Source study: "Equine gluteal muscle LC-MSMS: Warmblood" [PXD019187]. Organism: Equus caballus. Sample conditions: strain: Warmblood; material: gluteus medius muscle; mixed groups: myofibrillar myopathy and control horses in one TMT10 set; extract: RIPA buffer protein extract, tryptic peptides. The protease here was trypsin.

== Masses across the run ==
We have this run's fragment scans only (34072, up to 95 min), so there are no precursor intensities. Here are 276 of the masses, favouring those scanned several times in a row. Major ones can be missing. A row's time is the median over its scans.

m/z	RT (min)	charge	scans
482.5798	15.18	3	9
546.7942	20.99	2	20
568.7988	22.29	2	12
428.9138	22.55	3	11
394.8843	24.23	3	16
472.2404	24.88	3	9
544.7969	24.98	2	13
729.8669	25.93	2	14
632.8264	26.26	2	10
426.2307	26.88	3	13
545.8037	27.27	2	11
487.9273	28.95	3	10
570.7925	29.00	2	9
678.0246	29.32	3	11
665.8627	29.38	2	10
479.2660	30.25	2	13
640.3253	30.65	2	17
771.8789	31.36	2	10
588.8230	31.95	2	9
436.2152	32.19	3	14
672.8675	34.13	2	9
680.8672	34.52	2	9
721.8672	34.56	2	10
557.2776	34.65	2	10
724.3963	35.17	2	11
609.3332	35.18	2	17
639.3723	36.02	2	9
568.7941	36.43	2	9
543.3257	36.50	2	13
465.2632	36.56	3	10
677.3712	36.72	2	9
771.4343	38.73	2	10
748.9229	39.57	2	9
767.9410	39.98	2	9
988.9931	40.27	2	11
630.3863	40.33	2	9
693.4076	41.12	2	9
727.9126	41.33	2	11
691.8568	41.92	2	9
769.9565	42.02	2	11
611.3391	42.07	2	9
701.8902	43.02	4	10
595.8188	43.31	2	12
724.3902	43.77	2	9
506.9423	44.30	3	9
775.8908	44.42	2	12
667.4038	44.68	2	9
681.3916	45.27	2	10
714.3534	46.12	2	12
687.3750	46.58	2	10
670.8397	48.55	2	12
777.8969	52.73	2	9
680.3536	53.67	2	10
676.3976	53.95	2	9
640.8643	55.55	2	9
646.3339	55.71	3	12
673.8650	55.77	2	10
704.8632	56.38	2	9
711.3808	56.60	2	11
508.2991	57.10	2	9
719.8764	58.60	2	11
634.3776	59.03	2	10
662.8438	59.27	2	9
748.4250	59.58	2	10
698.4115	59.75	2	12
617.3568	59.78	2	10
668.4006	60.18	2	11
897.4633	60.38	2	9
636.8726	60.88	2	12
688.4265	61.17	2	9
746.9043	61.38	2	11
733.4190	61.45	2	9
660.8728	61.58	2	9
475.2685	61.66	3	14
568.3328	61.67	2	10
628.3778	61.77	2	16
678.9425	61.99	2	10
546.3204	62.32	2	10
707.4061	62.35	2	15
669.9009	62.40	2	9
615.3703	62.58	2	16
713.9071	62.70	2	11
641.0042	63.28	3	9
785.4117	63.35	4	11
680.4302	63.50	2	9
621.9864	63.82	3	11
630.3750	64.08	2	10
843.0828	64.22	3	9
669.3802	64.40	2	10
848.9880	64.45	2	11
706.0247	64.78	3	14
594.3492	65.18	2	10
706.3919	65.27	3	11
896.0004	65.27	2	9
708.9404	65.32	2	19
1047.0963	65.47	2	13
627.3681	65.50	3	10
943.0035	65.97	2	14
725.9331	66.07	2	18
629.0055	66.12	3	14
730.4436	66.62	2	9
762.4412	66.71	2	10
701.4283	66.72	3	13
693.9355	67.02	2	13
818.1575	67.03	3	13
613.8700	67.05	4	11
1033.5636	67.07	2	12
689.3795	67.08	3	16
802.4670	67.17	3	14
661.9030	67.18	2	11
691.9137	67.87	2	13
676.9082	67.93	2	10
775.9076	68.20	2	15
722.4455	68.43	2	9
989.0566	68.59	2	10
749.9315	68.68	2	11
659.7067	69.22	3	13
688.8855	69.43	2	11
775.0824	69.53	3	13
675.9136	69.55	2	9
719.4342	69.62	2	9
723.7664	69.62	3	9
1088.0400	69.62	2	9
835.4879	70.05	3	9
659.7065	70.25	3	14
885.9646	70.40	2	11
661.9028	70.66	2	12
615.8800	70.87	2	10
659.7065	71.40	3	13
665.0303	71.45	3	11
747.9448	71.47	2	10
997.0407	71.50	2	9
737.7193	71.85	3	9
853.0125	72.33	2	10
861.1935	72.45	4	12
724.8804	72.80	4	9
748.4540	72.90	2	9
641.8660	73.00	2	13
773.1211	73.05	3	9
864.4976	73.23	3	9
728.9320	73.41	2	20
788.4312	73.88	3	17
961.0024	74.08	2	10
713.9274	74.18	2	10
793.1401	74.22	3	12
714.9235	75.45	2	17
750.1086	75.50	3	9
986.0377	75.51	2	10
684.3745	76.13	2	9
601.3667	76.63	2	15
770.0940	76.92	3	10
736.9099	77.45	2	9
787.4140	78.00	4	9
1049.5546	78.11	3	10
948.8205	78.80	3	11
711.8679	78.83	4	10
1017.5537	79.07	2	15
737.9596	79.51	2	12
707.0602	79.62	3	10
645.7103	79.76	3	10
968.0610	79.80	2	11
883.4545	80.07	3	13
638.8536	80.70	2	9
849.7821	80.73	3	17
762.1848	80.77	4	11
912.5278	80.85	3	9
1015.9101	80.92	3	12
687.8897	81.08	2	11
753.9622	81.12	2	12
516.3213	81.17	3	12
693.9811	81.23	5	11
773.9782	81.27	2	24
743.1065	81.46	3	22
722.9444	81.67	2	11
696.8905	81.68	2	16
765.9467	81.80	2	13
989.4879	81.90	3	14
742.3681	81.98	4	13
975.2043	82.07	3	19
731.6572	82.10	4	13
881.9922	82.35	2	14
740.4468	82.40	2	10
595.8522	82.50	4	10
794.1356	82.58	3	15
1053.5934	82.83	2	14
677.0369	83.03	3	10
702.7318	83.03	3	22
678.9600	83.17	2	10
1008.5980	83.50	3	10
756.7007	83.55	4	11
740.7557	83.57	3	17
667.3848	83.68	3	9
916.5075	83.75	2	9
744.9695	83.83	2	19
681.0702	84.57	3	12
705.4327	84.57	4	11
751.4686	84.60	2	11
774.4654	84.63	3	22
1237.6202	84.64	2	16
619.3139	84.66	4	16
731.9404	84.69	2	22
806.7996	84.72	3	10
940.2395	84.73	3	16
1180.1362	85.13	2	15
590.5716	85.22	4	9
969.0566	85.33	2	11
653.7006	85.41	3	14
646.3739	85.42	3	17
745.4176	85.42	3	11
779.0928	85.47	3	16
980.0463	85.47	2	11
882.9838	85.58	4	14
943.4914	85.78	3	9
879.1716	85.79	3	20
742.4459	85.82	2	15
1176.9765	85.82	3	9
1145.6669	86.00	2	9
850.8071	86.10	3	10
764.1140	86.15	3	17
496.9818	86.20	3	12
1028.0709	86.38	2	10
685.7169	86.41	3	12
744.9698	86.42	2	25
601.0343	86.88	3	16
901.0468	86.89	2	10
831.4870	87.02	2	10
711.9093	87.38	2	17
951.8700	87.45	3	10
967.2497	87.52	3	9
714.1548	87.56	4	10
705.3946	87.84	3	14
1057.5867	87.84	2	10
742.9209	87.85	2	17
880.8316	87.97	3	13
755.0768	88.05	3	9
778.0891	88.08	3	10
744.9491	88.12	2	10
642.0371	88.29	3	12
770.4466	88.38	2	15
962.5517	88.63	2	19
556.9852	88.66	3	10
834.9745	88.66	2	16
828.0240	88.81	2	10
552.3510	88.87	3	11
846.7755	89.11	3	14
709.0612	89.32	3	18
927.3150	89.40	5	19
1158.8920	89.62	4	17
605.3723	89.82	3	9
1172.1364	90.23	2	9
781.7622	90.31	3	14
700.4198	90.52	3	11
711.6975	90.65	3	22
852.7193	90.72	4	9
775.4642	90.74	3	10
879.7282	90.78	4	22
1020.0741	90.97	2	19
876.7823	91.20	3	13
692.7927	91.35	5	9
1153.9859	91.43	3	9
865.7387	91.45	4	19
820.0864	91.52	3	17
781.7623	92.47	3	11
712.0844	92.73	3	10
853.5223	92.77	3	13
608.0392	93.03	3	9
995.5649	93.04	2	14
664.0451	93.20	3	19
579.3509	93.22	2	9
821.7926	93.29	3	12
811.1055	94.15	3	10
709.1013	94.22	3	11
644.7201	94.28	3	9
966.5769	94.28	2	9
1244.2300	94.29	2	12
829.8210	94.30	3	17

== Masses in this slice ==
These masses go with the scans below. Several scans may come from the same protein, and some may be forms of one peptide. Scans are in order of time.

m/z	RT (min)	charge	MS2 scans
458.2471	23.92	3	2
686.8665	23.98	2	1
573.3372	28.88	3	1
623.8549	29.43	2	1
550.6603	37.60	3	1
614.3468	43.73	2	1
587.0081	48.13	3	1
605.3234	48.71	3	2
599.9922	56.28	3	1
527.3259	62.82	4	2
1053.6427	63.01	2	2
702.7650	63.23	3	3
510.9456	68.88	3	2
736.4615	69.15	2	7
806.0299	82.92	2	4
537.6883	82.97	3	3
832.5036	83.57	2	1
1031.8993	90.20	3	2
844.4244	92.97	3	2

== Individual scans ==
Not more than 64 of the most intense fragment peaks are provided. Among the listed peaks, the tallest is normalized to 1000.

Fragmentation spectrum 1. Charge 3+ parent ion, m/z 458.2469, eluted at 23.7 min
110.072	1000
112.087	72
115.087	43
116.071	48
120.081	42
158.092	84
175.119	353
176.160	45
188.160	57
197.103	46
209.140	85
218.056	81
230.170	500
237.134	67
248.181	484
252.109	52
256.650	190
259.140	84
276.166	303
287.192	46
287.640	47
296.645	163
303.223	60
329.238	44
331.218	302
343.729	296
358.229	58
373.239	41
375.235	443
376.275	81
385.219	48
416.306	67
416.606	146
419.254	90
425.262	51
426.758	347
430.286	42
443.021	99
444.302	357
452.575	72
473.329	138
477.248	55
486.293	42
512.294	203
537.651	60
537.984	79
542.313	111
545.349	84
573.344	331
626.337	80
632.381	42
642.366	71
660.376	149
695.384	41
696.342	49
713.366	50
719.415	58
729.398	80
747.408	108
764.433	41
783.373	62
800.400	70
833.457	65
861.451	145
Potential peptides:
  [+229.1629]-TLESSNHVTR 99%
Interpreted peaks: 110.072 imm(H), 112.087 imm(R-NH3), 158.092 y1-NH3, 175.119 y1, 209.140 HV-CO internal, 230.170 whole tag, 237.134 HV internal, 252.109 NH internal, 256.650 y4^2, 259.140 y2-NH3, 276.166 y2, 303.223 a1, 331.218 b1, 375.235 y3, 416.306 a2, 444.302 b2, 452.575 precursor-NH3^3, 512.294 y4, 545.349 a3, 573.344 b3, 626.337 y5, 632.381 a4, 642.366 b4-H2O, 660.376 b4, 696.342 y6-NH3, 713.366 y6, 719.415 a5, 729.398 b5-H2O, 747.408 b5, 783.373 y7-NH3, 800.400 y7, 833.457 a6, 861.451 b6

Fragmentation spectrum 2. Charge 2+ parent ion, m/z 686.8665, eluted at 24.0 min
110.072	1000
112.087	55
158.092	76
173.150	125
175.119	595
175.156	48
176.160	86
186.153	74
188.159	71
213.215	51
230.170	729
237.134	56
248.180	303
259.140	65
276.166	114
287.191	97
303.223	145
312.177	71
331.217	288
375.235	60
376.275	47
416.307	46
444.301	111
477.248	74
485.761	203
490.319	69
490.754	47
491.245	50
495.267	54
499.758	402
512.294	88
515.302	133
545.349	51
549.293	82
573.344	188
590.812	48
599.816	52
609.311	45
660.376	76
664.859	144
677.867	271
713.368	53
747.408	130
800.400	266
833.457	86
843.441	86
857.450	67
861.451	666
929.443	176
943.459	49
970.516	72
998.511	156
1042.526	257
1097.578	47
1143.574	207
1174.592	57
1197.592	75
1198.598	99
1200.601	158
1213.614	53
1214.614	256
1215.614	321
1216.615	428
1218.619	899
Same neutral mass as scan 1, at another charge and at about the same time. The peaks in common include that scan's b5, b6, y1, y2, y3, y4, y6 and y7.
Potential peptides:
  [+229.1629]-TLESSNHVTR 99%
Interpreted peaks: 110.072 imm(H), 112.087 imm(R-NH3), 158.092 y1-NH3, 175.119 y1, 230.170 whole tag, 237.134 HV internal, 259.140 y2-NH3, 276.166 y2, 303.223 a1, 331.217 b1, 375.235 y3, 416.307 a2, 444.301 b2, 490.754 b7-H2O^2, 491.245 b7-NH3^2, 495.267 y4-NH3, 499.758 b7^2, 512.294 y4, 545.349 a3, 549.293 b8^2, 573.344 b3, 590.812 b9-H2O^2, 599.816 b9^2, 609.311 y5-NH3, 660.376 b4, 677.867 precursor-H2O^2, 713.368 y6, 747.408 b5, 800.400 y7, 833.457 a6, 843.441 b6-H2O, 861.451 b6, 929.443 y8, 970.516 a7, 998.511 b7, 1042.526 y9, 1097.578 b8

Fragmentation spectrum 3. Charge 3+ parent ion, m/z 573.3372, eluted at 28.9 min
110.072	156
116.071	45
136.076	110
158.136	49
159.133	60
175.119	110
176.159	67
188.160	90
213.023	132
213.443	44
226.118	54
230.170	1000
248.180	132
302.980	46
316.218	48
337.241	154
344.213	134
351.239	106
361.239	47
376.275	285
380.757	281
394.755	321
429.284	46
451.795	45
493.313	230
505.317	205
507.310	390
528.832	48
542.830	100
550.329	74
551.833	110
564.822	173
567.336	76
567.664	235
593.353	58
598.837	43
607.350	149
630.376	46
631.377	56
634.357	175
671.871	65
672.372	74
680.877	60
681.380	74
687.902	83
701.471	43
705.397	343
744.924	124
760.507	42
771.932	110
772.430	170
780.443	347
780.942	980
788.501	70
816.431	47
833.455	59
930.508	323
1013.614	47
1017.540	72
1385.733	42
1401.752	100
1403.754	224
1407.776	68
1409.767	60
Potential peptides:
  [+229.1629]-NK[+229.1629]SPQAEEK[+229.1629] 99%
Interpreted peaks: 230.170 whole tag, 316.218 a1, 344.213 b1, 351.239 b2^2, 376.275 y1, 394.755 b3^2, 505.317 y2, 507.310 b5^2, 542.830 b6^2, 567.336 precursor-H2O^3, 567.664 precursor-NH3^3, 598.837 b7-NH3^2, 607.350 b7^2, 634.357 y3, 671.871 b8^2, 672.372 b8^2 M+1, 687.902 y8^2, 701.471 b2, 705.397 y4, 760.507 a3, 788.501 b3, 816.431 y5-NH3, 833.455 y5, 930.508 y6, 1013.614 b5, 1017.540 y7

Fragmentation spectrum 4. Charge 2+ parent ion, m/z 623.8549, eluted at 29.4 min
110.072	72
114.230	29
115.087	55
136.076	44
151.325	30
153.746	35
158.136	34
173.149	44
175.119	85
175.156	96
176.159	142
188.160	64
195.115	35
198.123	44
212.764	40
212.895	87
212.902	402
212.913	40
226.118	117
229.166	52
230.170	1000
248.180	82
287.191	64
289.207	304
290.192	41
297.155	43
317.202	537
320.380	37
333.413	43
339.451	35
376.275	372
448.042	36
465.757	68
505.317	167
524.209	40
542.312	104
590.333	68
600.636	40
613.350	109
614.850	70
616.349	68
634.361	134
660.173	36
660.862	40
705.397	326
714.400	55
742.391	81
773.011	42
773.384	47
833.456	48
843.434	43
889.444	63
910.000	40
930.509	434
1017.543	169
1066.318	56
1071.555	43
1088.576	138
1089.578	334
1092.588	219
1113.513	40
Compared with scan 3, the neutral mass is about 471.29 Da lighter. Recurring here: scan 3's y1, y2, y3, y4, y5 and y6. Shifted by that mass: scan 3's b3 to 317.202 (b1 here), b5 to 542.312 (b3 here).
Potential peptides:
  [+229.1629]-SPQAEEK[+229.1629] 99%
Interpreted peaks: 230.170 whole tag, 289.207 a1, 297.155 PQA internal, 317.202 b1, 376.275 y1, 465.757 y6^2, 505.317 y2, 542.312 b3, 613.350 b4, 614.850 precursor-H2O^2, 616.349 y3-H2O, 634.361 y3, 705.397 y4, 714.400 a5, 742.391 b5, 833.456 y5, 930.509 y6

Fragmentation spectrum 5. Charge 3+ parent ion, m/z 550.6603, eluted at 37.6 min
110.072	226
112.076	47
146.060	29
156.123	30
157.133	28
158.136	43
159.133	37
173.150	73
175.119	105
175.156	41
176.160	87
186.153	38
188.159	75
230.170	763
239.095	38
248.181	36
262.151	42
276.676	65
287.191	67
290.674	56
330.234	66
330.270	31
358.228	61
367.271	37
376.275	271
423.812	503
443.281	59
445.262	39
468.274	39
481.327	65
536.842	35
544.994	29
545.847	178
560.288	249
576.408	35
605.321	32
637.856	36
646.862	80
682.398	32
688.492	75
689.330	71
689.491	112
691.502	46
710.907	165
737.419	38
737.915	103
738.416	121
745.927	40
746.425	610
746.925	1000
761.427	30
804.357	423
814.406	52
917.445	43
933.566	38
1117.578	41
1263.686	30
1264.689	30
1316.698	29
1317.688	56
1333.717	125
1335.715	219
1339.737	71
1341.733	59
Potential peptides:
  [+229.1629]-GASDEDIK[+229.1629]K[+229.1629] 98%
Interpreted peaks: 230.170 whole tag, 287.191 b1, 330.234 a2, 358.228 b2, 367.271 y2^2, 376.275 y1, 423.812 y3^2, 445.262 b3, 481.327 y4^2, 536.842 y5-H2O^2, 545.847 y5^2, 560.288 b4, 637.856 b8^2, 682.398 y8^2, 689.330 b5, 804.357 b6, 917.445 b7

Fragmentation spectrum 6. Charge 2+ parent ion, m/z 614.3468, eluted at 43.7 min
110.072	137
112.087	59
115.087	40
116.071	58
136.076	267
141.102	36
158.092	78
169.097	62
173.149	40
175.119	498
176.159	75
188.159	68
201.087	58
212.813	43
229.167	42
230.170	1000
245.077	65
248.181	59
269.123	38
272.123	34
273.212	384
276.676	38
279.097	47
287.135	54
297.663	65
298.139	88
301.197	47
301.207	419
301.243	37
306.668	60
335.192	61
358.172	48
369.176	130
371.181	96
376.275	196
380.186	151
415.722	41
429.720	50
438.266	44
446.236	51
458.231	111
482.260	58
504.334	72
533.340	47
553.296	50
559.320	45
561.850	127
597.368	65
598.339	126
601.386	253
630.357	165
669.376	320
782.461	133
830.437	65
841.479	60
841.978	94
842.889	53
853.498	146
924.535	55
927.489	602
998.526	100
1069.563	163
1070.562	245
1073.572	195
Potential peptides:
  [+229.1629]-APAEALAAER 99%
Interpreted peaks: 112.087 imm(R-NH3), 158.092 y1-NH3, 175.119 y1, 230.170 whole tag, 272.123 AEA internal, 273.212 a1, 287.135 y2-NH3, 298.139 PAE internal, 301.207 b1, 358.172 y3-NH3, 369.176 PAEA internal, 415.722 y8^2, 446.236 y4, 482.260 PAEAL internal, 553.296 PAEALA internal, 559.320 y5, 598.339 b4, 630.357 y6, 669.376 b5, 782.461 b6, 830.437 y8, 853.498 b7, 924.535 b8, 927.489 y9

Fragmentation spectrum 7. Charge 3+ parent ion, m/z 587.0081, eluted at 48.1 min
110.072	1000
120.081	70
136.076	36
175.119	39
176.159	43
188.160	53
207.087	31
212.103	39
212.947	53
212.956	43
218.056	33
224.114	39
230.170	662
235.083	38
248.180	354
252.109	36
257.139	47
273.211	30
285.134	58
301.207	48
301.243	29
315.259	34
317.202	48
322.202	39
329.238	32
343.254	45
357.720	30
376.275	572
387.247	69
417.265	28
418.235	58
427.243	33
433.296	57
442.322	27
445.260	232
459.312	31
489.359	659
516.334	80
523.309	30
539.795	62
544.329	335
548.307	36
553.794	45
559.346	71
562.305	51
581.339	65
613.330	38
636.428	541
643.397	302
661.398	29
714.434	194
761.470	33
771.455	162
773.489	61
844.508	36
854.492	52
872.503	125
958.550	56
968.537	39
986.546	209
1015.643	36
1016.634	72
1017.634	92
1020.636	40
Potential peptides:
  [+229.1629]-SQVVAGTNHFIK[+229.1629] 99%
Interpreted peaks: 110.072 imm(H), 120.081 imm(F), 224.114 NH-CO internal, 230.170 whole tag, 252.109 NH internal, 257.139 HF-CO internal, 285.134 HF internal, 317.202 b1, 376.275 y1, 387.247 y4^2, 417.265 a2, 445.260 b2, 489.359 y2, 516.334 a3, 544.329 b3, 553.794 b9-NH3^2, 562.305 b9^2, 581.339 precursor-NH3^3, 636.428 y3, 643.397 b4, 714.434 b5, 771.455 b6, 773.489 y4, 844.508 a7, 854.492 b7-H2O, 872.503 b7, 958.550 a8, 968.537 b8-H2O, 986.546 b8

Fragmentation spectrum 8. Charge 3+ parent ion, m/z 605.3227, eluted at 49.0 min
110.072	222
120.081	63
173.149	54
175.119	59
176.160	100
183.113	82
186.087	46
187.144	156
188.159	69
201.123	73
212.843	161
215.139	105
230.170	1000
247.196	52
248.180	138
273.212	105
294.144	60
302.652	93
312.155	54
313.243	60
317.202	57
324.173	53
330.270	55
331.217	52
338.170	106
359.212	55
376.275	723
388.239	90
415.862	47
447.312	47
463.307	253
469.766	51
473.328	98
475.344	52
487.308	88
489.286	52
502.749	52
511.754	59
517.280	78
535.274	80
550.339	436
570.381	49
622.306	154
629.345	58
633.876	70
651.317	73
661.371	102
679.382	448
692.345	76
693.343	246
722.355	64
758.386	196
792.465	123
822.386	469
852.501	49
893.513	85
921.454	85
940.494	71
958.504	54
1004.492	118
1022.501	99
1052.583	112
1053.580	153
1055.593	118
Potential peptides:
  [+229.1629]-TGM[+15.9949]SAEVTIESSK[+229.1629] 99%
Interpreted peaks: 183.113 VT-H2O internal, 187.144 TI-CO internal, 201.123 VT internal, 215.139 TI internal, 230.170 whole tag, 331.217 b1, 376.275 y1, 388.239 b2, 463.307 y2, 535.274 b3, 550.339 y3, 622.306 b4, 629.345 b5-CH4SO, 661.371 y4-H2O, 679.382 y4, 693.343 b5, 758.386 b6-CH4SO, 792.465 y5, 822.386 b6, 893.513 y6, 921.454 b7, 958.504 b8-CH4SO, 1004.492 b8-H2O, 1022.501 b8

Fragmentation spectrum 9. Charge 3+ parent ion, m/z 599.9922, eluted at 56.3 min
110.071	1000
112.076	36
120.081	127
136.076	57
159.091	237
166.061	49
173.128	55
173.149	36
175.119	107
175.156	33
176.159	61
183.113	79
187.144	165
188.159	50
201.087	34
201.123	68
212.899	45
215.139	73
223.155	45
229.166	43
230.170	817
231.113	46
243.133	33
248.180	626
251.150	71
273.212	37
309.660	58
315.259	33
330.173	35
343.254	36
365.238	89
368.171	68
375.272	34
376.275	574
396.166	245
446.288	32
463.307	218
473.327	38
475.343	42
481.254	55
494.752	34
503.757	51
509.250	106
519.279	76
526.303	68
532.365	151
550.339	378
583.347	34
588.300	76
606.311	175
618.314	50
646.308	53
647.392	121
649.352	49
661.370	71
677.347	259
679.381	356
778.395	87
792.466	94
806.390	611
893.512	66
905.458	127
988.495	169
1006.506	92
Compared with scan 8, the neutral mass is about 15.99 Da lighter. The peaks in common include scan 8's y1, y2, y3, y4, y5 and y6. Shifted by that mass: scan 8's b3 to 519.279, b4 to 606.311, b5 to 677.347, b6 to 806.390, b7 to 905.458.
Potential peptides:
  [+229.1629]-TGMSAEVTIESSK[+229.1629] 99%
Interpreted peaks: 230.170 whole tag, 376.275 y1, 463.307 y2, 519.279 b3, 550.339 y3, 588.300 b4-H2O, 606.311 b4, 649.352 a5, 661.370 y4-H2O, 677.347 b5, 679.381 y4, 778.395 a6, 792.466 y5, 806.390 b6, 893.512 y6, 905.458 b7, 988.495 b8-H2O, 1006.506 b8

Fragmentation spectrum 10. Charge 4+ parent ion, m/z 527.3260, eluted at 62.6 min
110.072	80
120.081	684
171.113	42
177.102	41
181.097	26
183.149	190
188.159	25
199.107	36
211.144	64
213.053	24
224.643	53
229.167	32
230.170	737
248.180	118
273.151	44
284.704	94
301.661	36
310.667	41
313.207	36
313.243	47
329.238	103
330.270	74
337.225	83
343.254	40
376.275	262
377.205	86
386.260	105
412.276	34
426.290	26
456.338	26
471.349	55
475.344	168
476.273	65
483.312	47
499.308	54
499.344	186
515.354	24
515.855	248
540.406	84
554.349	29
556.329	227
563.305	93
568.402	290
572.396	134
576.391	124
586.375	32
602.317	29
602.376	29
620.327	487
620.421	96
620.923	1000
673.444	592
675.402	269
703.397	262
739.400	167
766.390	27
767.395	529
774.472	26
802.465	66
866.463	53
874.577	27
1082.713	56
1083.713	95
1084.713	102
Potential peptides:
  [+229.1629]-M[+15.9949]VSGFVPLK[+229.1629]PTVK[+229.1629] 99%
Interpreted peaks: 120.081 imm(F), 171.113 PT-CO internal, 181.097 PT-H2O internal, 183.149 PL-CO internal, 199.107 PT internal, 211.144 PL internal, 230.170 whole tag, 337.225 y4^2, 376.275 y1, 377.205 b1, 412.276 b2-CH4SO, 471.349 LK[+229.1629] internal, 475.344 y2, 476.273 b2, 499.308 b3-CH4SO, 515.855 y5^2, 556.329 b4-CH4SO, 563.305 b3, 568.402 PLK[+229.1629] internal, 572.396 y6^2, 576.391 y3, 602.317 b4-H2O, 620.327 b4, 620.923 y7^2, 673.444 y4, 703.397 b5-CH4SO, 739.400 a5, 767.395 b5, 802.465 b6-CH4SO, 866.463 b6

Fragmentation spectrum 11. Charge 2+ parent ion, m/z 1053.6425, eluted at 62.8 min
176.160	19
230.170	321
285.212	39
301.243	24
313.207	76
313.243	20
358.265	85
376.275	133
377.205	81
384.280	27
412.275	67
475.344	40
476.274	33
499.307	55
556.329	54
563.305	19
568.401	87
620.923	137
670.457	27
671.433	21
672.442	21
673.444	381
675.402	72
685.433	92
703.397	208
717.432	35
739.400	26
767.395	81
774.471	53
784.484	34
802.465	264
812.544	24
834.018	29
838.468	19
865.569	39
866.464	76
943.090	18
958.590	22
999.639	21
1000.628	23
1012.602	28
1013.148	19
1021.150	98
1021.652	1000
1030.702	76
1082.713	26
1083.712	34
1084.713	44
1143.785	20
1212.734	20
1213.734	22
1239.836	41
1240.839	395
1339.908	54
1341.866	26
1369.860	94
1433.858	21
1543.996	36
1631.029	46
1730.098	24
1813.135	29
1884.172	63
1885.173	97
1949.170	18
Same neutral mass as scan 10, at another charge and at about the same time. Recurring here: scan 10's b2, b3, b5, b6, y1, y2, y4 and y7^2.
Potential peptides:
  [+229.1629]-M[+15.9949]VSGFVPLK[+229.1629]PTVK[+229.1629] 99%
Interpreted peaks: 230.170 whole tag, 358.265 y1-H2O, 376.275 y1, 377.205 b1, 412.275 b2-CH4SO, 475.344 y2, 476.274 b2, 499.307 b3-CH4SO, 556.329 b4-CH4SO, 563.305 b3, 568.401 PLK[+229.1629] internal, 620.923 y7^2, 670.457 y8^2, 673.444 y4, 703.397 b5-CH4SO, 717.432 b9^2, 739.400 a5, 767.395 b5, 802.465 b6-CH4SO, 838.468 a6, 865.569 PLK[+229.1629]PTV internal, 866.464 b6, 1012.602 b8-CH4SO, 1021.652 precursor-CH4SO^2, 1030.702 y5, 1143.785 y6, 1240.839 y7, 1339.908 y8, 1369.860 b9-CH4SO, 1433.858 b9, 1543.996 y10, 1631.029 y11, 1730.098 y12

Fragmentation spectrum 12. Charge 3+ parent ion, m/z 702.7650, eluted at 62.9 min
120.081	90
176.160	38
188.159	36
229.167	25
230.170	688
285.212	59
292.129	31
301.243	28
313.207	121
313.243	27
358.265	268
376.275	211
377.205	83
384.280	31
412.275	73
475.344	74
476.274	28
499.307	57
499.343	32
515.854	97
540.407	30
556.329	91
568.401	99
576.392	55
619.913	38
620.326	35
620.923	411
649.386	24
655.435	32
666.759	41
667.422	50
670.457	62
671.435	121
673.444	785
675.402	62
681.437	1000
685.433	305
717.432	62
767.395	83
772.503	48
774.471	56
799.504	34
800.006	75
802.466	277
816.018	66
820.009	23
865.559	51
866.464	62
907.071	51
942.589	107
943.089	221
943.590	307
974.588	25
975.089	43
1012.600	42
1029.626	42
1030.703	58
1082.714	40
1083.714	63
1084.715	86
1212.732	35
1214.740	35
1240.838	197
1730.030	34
The same neutral mass as scan 10, at another charge and at about the same time. The peaks in common include that scan's b5, b6, y1, y2, y3, y4, y5^2 and y7^2.
Potential peptides:
  [+229.1629]-M[+15.9949]VSGFVPLK[+229.1629]PTVK[+229.1629] 99%
Interpreted peaks: 120.081 imm(F), 230.170 whole tag, 292.129 SGF internal, 358.265 y1-H2O, 376.275 y1, 377.205 b1, 412.275 b2-CH4SO, 475.344 y2, 476.274 b2, 499.307 b3-CH4SO, 515.854 y5^2, 556.329 b4-CH4SO, 568.401 PLK[+229.1629] internal, 576.392 y3, 620.326 b4, 620.923 y7^2, 655.435 y4-H2O, 670.457 y8^2, 673.444 y4, 681.437 precursor-CH4SO^3, 717.432 b9^2, 767.395 b5, 772.503 y10^2, 802.466 b6-CH4SO, 816.018 y11^2, 865.559 y12^2, 866.464 b6, 1012.600 b8-CH4SO, 1030.703 y5, 1240.838 y7

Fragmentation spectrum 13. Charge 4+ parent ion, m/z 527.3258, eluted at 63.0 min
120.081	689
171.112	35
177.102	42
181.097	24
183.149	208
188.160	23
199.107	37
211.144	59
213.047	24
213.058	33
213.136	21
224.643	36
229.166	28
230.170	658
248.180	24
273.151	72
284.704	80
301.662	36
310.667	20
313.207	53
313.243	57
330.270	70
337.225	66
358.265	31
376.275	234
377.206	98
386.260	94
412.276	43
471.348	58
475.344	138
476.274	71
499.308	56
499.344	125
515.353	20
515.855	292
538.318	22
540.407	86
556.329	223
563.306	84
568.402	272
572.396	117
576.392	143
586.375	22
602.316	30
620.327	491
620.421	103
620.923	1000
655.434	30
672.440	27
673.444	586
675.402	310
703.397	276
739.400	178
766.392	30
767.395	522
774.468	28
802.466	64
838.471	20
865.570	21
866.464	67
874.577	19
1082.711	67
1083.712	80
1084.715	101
Same precursor as scan 10 and at about the same time. The peaks in common include scan 10's y1, y2, y3, y4, y4^2, y5^2, y6^2 and y7^2.
Potential peptides:
  [+229.1629]-M[+15.9949]VSGFVPLK[+229.1629]PTVK[+229.1629] 99%
Interpreted peaks: 120.081 imm(F), 171.112 PT-CO internal, 181.097 PT-H2O internal, 183.149 PL-CO internal, 199.107 PT internal, 211.144 PL internal, 230.170 whole tag, 337.225 y4^2, 358.265 y1-H2O, 376.275 y1, 377.206 b1, 412.276 b2-CH4SO, 471.348 LK[+229.1629] internal, 475.344 y2, 476.274 b2, 499.308 b3-CH4SO, 515.855 y5^2, 556.329 b4-CH4SO, 563.306 b3, 568.402 PLK[+229.1629] internal, 572.396 y6^2, 576.392 y3, 602.316 b4-H2O, 620.327 b4, 620.923 y7^2, 655.434 y4-H2O, 673.444 y4, 703.397 b5-CH4SO, 739.400 a5, 767.395 b5, 802.466 b6-CH4SO, 838.471 a6, 865.570 PLK[+229.1629]PTV internal, 866.464 b6

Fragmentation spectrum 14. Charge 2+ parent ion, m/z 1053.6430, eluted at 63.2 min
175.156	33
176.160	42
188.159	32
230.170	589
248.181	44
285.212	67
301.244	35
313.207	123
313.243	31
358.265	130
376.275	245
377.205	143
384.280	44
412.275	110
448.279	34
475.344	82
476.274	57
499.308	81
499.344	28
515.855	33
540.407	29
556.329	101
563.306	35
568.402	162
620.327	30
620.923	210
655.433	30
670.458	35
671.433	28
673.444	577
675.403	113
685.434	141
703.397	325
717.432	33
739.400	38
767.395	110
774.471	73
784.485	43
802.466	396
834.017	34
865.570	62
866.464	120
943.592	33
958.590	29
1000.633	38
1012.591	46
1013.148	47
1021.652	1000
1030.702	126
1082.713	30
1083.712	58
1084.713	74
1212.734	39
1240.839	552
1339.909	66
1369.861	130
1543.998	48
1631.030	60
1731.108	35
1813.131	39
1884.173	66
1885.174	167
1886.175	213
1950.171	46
The same precursor as scan 11 and at about the same time. Recurring here: scan 11's y4, y5, y7, y7^2, y8, y8^2, y10 and y11.
Potential peptides:
  [+229.1629]-M[+15.9949]VSGFVPLK[+229.1629]PTVK[+229.1629] 99%
Interpreted peaks: 230.170 whole tag, 358.265 y1-H2O, 376.275 y1, 377.205 b1, 412.275 b2-CH4SO, 448.279 a2, 475.344 y2, 476.274 b2, 499.308 b3-CH4SO, 556.329 b4-CH4SO, 563.306 b3, 568.402 PLK[+229.1629] internal, 620.327 b4, 620.923 y7^2, 655.433 y4-H2O, 670.458 y8^2, 673.444 y4, 703.397 b5-CH4SO, 717.432 b9^2, 739.400 a5, 767.395 b5, 802.466 b6-CH4SO, 865.570 PLK[+229.1629]PTV internal, 866.464 b6, 1021.652 precursor-CH4SO^2, 1030.702 y5, 1240.839 y7, 1339.909 y8, 1369.861 b9-CH4SO, 1543.998 y10, 1631.030 y11

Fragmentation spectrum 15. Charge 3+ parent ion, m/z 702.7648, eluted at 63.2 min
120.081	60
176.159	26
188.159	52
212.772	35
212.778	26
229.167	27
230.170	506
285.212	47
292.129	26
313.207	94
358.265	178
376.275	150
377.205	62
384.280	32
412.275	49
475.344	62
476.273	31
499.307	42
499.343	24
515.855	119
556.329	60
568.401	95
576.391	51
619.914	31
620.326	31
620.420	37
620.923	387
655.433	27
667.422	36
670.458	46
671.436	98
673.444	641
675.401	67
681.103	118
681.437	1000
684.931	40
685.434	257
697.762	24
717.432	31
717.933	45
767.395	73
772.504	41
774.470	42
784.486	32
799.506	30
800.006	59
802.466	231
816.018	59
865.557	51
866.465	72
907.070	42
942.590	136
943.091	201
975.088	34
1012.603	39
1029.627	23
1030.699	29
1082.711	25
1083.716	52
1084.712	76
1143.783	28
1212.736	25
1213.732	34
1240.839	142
The same precursor as scan 12 and at about the same time. Recurring here: scan 12's y5, y5^2, y7, y7^2, y8^2, y10^2, y11^2 and y12^2.
Potential peptides:
  [+229.1629]-M[+15.9949]VSGFVPLK[+229.1629]PTVK[+229.1629] 99%
Interpreted peaks: 120.081 imm(F), 230.170 whole tag, 292.129 SGF internal, 358.265 y1-H2O, 376.275 y1, 377.205 b1, 412.275 b2-CH4SO, 475.344 y2, 476.273 b2, 499.307 b3-CH4SO, 515.855 y5^2, 556.329 b4-CH4SO, 568.401 PLK[+229.1629] internal, 576.391 y3, 620.326 b4, 620.923 y7^2, 655.433 y4-H2O, 670.458 y8^2, 673.444 y4, 681.437 precursor-CH4SO^3, 717.432 b9^2, 717.933 b9^2 M+1, 767.395 b5, 772.504 y10^2, 802.466 b6-CH4SO, 816.018 y11^2, 865.557 y12^2, 866.465 b6, 1012.603 b8-CH4SO, 1030.699 y5, 1143.783 y6, 1240.839 y7

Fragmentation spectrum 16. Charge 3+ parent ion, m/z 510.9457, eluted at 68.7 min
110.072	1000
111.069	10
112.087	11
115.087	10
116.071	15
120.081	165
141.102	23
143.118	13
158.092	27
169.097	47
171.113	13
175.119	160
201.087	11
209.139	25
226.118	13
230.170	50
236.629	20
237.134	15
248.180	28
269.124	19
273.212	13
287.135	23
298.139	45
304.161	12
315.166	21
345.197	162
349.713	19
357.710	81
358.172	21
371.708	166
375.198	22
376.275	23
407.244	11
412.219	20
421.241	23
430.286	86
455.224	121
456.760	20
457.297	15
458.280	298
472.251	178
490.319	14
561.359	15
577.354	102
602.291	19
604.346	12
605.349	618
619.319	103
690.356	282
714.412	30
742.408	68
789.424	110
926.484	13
Potential peptides:
  [+229.1629]-DIFHVAFPAER 99%
Interpreted peaks: 110.072 imm(H), 112.087 imm(R-NH3), 120.081 imm(F), 141.102 PA-CO internal, 143.118 VA-CO internal, 158.092 y1-NH3, 169.097 PA internal, 171.113 VA internal, 175.119 y1, 201.087 AE internal, 209.139 HV-CO internal, 230.170 whole tag, 236.629 y4^2, 237.134 HV internal, 287.135 y2-NH3, 298.139 PAE internal, 304.161 y2, 345.197 b1, 358.172 y3-NH3, 371.708 b4^2, 375.198 y3, 421.241 b5^2, 430.286 a2, 455.224 y4-NH3, 456.760 b6^2, 458.280 b2, 472.251 y4, 577.354 a3, 602.291 y5-NH3, 605.349 b3, 619.319 y5, 690.356 y6, 714.412 a4, 742.408 b4, 789.424 y7, 926.484 y8

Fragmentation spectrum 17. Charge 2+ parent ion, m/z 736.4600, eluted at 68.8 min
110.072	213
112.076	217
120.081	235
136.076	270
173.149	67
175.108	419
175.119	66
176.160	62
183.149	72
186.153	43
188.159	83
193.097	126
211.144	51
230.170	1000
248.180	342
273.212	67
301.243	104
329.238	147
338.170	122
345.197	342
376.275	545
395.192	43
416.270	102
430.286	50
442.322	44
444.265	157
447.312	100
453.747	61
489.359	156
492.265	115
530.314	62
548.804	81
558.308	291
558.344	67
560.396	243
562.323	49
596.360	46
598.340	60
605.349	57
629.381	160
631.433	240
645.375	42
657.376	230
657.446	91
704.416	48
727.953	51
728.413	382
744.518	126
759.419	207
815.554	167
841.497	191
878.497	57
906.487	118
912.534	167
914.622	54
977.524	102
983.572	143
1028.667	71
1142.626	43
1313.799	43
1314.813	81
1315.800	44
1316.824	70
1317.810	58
Potential peptides:
  [+229.1629]-DVNVAIAAIK[+229.1629] 99%
Interpreted peaks: 230.170 whole tag, 345.197 b1, 376.275 y1, 416.270 a2, 444.265 b2, 489.359 y2, 530.314 a3, 558.308 b3, 560.396 y3, 629.381 a4, 631.433 y4, 657.376 b4, 727.953 precursor-NH3^2, 728.413 b5, 744.518 y5, 815.554 y6, 841.497 b6, 912.534 b7, 914.622 y7, 983.572 b8, 1028.667 y8

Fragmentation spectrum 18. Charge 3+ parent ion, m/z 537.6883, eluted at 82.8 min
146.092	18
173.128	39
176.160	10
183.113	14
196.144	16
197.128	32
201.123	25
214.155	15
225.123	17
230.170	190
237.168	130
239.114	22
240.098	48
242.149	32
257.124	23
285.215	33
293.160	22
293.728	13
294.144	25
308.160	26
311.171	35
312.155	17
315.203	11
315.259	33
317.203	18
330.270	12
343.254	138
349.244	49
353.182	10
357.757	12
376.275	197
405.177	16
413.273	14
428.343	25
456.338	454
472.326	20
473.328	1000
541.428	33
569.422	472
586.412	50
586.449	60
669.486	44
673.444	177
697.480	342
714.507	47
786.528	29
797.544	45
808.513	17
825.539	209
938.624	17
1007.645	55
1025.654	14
Potential peptides:
  [+229.1629]-LLLQQISLPK[+229.1629] 99%
Interpreted peaks: 173.128 IS-CO internal, 183.113 IS-H2O internal, 201.123 IS internal, 214.155 LQ-CO internal, 230.170 whole tag, 237.168 y2^2, 242.149 LQ internal, 257.124 QQ internal, 315.259 a1, 343.254 b1, 376.275 y1, 428.343 a2, 456.338 b2, 473.328 y2, 541.428 a3, 569.422 b3, 586.412 y3, 669.486 a4, 673.444 y4, 697.480 b4, 786.528 y5, 797.544 a5, 808.513 b5-NH3, 825.539 b5, 938.624 b6, 1007.645 b7-H2O, 1025.654 b7

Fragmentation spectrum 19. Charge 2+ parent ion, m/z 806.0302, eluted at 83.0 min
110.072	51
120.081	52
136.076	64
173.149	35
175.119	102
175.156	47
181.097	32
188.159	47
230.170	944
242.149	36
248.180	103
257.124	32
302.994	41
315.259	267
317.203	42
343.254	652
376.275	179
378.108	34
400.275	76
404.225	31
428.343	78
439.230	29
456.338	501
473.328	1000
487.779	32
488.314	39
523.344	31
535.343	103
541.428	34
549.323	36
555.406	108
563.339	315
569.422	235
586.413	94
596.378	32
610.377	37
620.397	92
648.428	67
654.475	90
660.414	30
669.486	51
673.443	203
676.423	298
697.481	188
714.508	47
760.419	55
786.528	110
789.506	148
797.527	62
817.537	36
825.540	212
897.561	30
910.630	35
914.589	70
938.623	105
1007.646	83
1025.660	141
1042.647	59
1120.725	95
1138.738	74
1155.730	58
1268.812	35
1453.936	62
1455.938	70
Same neutral mass as scan 18, at another charge and at about the same time. Recurring here: that scan's b5, b6, b7, y1, y2, y3, y4 and y5.
Potential peptides:
  [+229.1629]-LLLQQISLPK[+229.1629] 99%
Interpreted peaks: 230.170 whole tag, 242.149 LQ internal, 257.124 QQ internal, 315.259 a1, 343.254 b1, 376.275 y1, 428.343 a2, 456.338 b2, 473.328 y2, 541.428 a3, 569.422 b3, 586.413 y3, 669.486 a4, 673.443 y4, 697.481 b4, 786.528 y5, 797.527 precursor-NH3^2, 825.540 b5, 897.561 y6-NH3, 910.630 a6, 914.589 y6, 938.623 b6, 1007.646 b7-H2O, 1025.660 b7, 1042.647 y7, 1120.725 b8-H2O, 1138.738 b8, 1155.730 y8, 1268.812 y9

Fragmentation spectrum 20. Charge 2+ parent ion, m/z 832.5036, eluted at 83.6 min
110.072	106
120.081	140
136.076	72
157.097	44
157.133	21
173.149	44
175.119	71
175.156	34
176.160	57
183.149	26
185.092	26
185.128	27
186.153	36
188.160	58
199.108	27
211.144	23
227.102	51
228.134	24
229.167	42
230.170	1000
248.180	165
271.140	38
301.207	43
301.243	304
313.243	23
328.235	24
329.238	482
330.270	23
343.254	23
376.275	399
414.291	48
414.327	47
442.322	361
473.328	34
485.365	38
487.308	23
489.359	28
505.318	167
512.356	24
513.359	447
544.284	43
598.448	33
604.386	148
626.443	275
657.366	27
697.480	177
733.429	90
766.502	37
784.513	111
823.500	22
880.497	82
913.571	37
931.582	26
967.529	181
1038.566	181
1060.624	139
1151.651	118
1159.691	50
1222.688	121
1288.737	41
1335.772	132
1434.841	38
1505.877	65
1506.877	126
Potential peptides:
  [+229.1629]-VLALASFEVEK[+229.1629] 99%
Interpreted peaks: 120.081 imm(F), 157.133 LA-CO internal, 185.128 LA internal, 230.170 whole tag, 301.243 a1, 329.238 b1, 376.275 y1, 414.327 a2, 442.322 b2, 485.365 a3, 487.308 y2-H2O, 505.318 y2, 513.359 b3, 598.448 a4, 604.386 y3, 626.443 b4, 697.480 b5, 733.429 y4, 766.502 b6-H2O, 784.513 b6, 823.500 precursor-H2O^2, 880.497 y5, 913.571 b7-H2O, 931.582 b7, 967.529 y6, 1038.566 y7, 1060.624 b8, 1151.651 y8, 1159.691 b9, 1222.688 y9, 1288.737 b10, 1335.772 y10

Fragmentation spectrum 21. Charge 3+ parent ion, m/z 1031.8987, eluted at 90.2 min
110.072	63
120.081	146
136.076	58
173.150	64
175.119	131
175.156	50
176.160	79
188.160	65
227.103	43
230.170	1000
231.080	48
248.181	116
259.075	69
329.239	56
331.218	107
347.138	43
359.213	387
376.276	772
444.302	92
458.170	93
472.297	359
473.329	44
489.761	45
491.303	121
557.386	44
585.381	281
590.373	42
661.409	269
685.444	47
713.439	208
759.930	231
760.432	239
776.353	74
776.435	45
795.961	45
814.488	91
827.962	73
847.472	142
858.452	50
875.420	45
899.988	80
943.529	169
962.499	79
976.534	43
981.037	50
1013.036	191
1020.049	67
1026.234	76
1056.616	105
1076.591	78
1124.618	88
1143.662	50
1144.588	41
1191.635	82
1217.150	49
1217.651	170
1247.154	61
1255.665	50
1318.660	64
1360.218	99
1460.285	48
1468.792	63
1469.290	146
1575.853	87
Potential peptides:
  [+229.1629]-ELLQTELSGFLDAQK[+229.1629]DADAVDK[+229.1629] 99%
Interpreted peaks: 120.081 imm(F), 230.170 whole tag, 331.218 a1, 359.213 b1, 376.276 y1, 444.302 a2, 472.297 b2, 491.303 y2, 557.386 a3, 585.381 b3, 590.373 y3, 661.409 y4, 685.444 a4, 713.439 b4, 759.930 y10^2, 760.432 y10^2 M+1, 776.435 y5, 814.488 b5, 847.472 y6, 943.529 b6, 962.499 y7, 1026.234 precursor-NH3^3, 1056.616 b7, 1217.150 b18^2, 1575.853 b12

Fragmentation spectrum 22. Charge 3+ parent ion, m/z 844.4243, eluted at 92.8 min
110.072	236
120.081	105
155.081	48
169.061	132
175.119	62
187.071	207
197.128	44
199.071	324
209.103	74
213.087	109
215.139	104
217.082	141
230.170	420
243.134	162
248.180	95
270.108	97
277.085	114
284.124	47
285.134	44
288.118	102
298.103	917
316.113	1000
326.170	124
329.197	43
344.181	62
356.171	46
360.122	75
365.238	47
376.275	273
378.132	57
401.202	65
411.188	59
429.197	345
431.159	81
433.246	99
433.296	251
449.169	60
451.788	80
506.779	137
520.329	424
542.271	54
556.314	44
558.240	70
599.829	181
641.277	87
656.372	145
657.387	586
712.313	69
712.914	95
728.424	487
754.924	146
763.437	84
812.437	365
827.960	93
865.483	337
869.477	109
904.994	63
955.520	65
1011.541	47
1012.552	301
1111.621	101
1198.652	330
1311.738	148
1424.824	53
Potential peptides:
  [+42.0106]-GSELETAM[+15.9949]ETLISVFHAHSGK[+229.1629] 99%
Interpreted peaks: 110.072 imm(H), 120.081 imm(F), 169.061 b2-H2O, 187.071 b2, 197.128 TL-H2O internal, 199.071 SE-H2O internal, 209.103 HA internal, 215.139 TL internal, 217.082 SE internal, 230.170 whole tag, 243.134 EL internal, 277.085 M[+15.9949]E internal, 285.134 FH internal, 288.118 a3, 298.103 b3-H2O, 316.113 b3, 326.170 LET-H2O internal, 329.197 y4^2, 344.181 LET internal, 356.171 FHA internal, 360.122 M[+15.9949]ET-H2O internal, 376.275 y1, 378.132 M[+15.9949]ET internal, 401.202 a4, 411.188 b4-H2O, 429.197 b4, 433.246 y6^2, 433.296 y2, 449.169 ETAM[+15.9949] internal, 506.779 y7^2, 520.329 y3, 556.314 y8^2, 558.240 b5, 599.829 y9^2, 641.277 b6-H2O, 656.372 y10^2, 657.387 y4, 712.313 b7-H2O, 712.914 y11^2, 728.424 y5, 754.924 y12-NH3^2, 763.437 y12^2, 827.960 y13^2, 865.483 y6, 1012.552 y7, 1111.621 y8, 1198.652 y9, 1311.738 y10, 1424.824 y11

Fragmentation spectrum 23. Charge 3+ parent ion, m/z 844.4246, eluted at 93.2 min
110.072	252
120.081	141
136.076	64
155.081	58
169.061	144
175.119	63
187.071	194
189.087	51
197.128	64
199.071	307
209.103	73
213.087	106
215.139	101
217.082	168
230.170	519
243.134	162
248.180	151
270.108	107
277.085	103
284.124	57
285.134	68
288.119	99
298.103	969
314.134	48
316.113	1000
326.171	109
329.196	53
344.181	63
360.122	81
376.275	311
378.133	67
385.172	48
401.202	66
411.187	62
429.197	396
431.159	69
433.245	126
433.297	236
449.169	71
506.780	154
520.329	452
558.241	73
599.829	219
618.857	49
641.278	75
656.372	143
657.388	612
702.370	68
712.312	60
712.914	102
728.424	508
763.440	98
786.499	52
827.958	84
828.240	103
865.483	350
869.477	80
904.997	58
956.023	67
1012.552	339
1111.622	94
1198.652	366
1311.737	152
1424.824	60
The same precursor as scan 22 and at about the same time. Recurring here: that scan's y9, y9^2, y10, y10^2, y11, y11^2, y12^2 and y13^2.
Potential peptides:
  [+42.0106]-GSELETAM[+15.9949]ETLISVFHAHSGK[+229.1629] 99%
Interpreted peaks: 110.072 imm(H), 120.081 imm(F), 169.061 b2-H2O, 187.071 b2, 189.087 SE-CO internal, 197.128 TL-H2O internal, 199.071 SE-H2O internal, 209.103 HA internal, 215.139 TL internal, 217.082 SE internal, 230.170 whole tag, 243.134 EL internal, 277.085 M[+15.9949]E internal, 285.134 FH internal, 288.119 a3, 298.103 b3-H2O, 316.113 b3, 326.171 LET-H2O internal, 329.196 y4^2, 344.181 LET internal, 360.122 M[+15.9949]ET-H2O internal, 376.275 y1, 378.133 M[+15.9949]ET internal, 401.202 a4, 411.187 b4-H2O, 429.197 b4, 433.245 y6^2, 433.297 y2, 449.169 ETAM[+15.9949] internal, 506.780 y7^2, 520.329 y3, 558.241 b5, 599.829 y9^2, 641.278 b6-H2O, 656.372 y10^2, 657.388 y4, 712.312 b7-H2O, 712.914 y11^2, 728.424 y5, 763.440 y12^2, 827.958 y13^2, 865.483 y6, 1012.552 y7, 1111.622 y8, 1198.652 y9, 1311.737 y10, 1424.824 y11

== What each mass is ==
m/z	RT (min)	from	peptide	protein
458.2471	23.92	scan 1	[+229.1629]-TLESSNHVTR	A2M
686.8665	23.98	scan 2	[+229.1629]-TLESSNHVTR	A2M
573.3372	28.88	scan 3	[+229.1629]-NK[+229.1629]SPQAEEK[+229.1629]	DNAJB4
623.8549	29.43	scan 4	[+229.1629]-SPQAEEK[+229.1629]	DNAJB4
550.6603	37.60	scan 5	[+229.1629]-GASDEDIK[+229.1629]K[+229.1629]	DNAJB4
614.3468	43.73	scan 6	[+229.1629]-APAEALAAER	LONP1
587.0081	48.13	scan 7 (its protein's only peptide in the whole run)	[+229.1629]-SQVVAGTNHFIK[+229.1629]	Cystatin domain-containing protein (A0A9L0TL07) (rests on one peptide)
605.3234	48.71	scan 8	[+229.1629]-TGM[+15.9949]SAEVTIESSK[+229.1629]	A2M
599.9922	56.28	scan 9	[+229.1629]-TGMSAEVTIESSK[+229.1629]	A2M
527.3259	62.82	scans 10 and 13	[+229.1629]-M[+15.9949]VSGFVPLK[+229.1629]PTVK[+229.1629]	A2M
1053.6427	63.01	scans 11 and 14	[+229.1629]-M[+15.9949]VSGFVPLK[+229.1629]PTVK[+229.1629]	A2M
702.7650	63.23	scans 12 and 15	[+229.1629]-M[+15.9949]VSGFVPLK[+229.1629]PTVK[+229.1629]	A2M
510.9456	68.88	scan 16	[+229.1629]-DIFHVAFPAER	LONP1
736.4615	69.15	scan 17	[+229.1629]-DVNVAIAAIK[+229.1629]	a variant or close relative of TUBA4A
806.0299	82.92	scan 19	[+229.1629]-LLLQQISLPK[+229.1629]	A2M
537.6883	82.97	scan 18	[+229.1629]-LLLQQISLPK[+229.1629]	A2M
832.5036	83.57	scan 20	[+229.1629]-VLALASFEVEK[+229.1629]	LZIC
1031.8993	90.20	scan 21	[+229.1629]-ELLQTELSGFLDAQK[+229.1629]DADAVDK[+229.1629]	S100A1
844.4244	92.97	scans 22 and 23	[+42.0106]-GSELETAM[+15.9949]ETLISVFHAHSGK[+229.1629]	S100A1

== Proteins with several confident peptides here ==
- Scans 1, 2, 8, 9, 10, 11, 12, 13, 14, 15, 18 and 19: 4 peptides of Alpha-2-macroglobulin (A2M, F6RI47). These scans cover residues 1275-1287, 1300-1309 and 1387-1409 of its 1476 residues.
- Scans 3, 4 and 5: 3 peptides of DnaJ heat shock protein family (Hsp40) member B4 (DNAJB4, F6PM07). These scans cover residues 14-22 and 36-44 of its 337 residues.
- Scans 6 and 16: 2 peptides of Lon protease homolog, mitochondrial (LONP1, A0A9L0SRM0). These scans cover residues 922-942 of its 942 residues.
- Scans 21, 22 and 23: 2 peptides of Protein S100-A1 (S100A1, F6UNB9). These scans cover residues 146-166 and 180-201 of its 238 residues.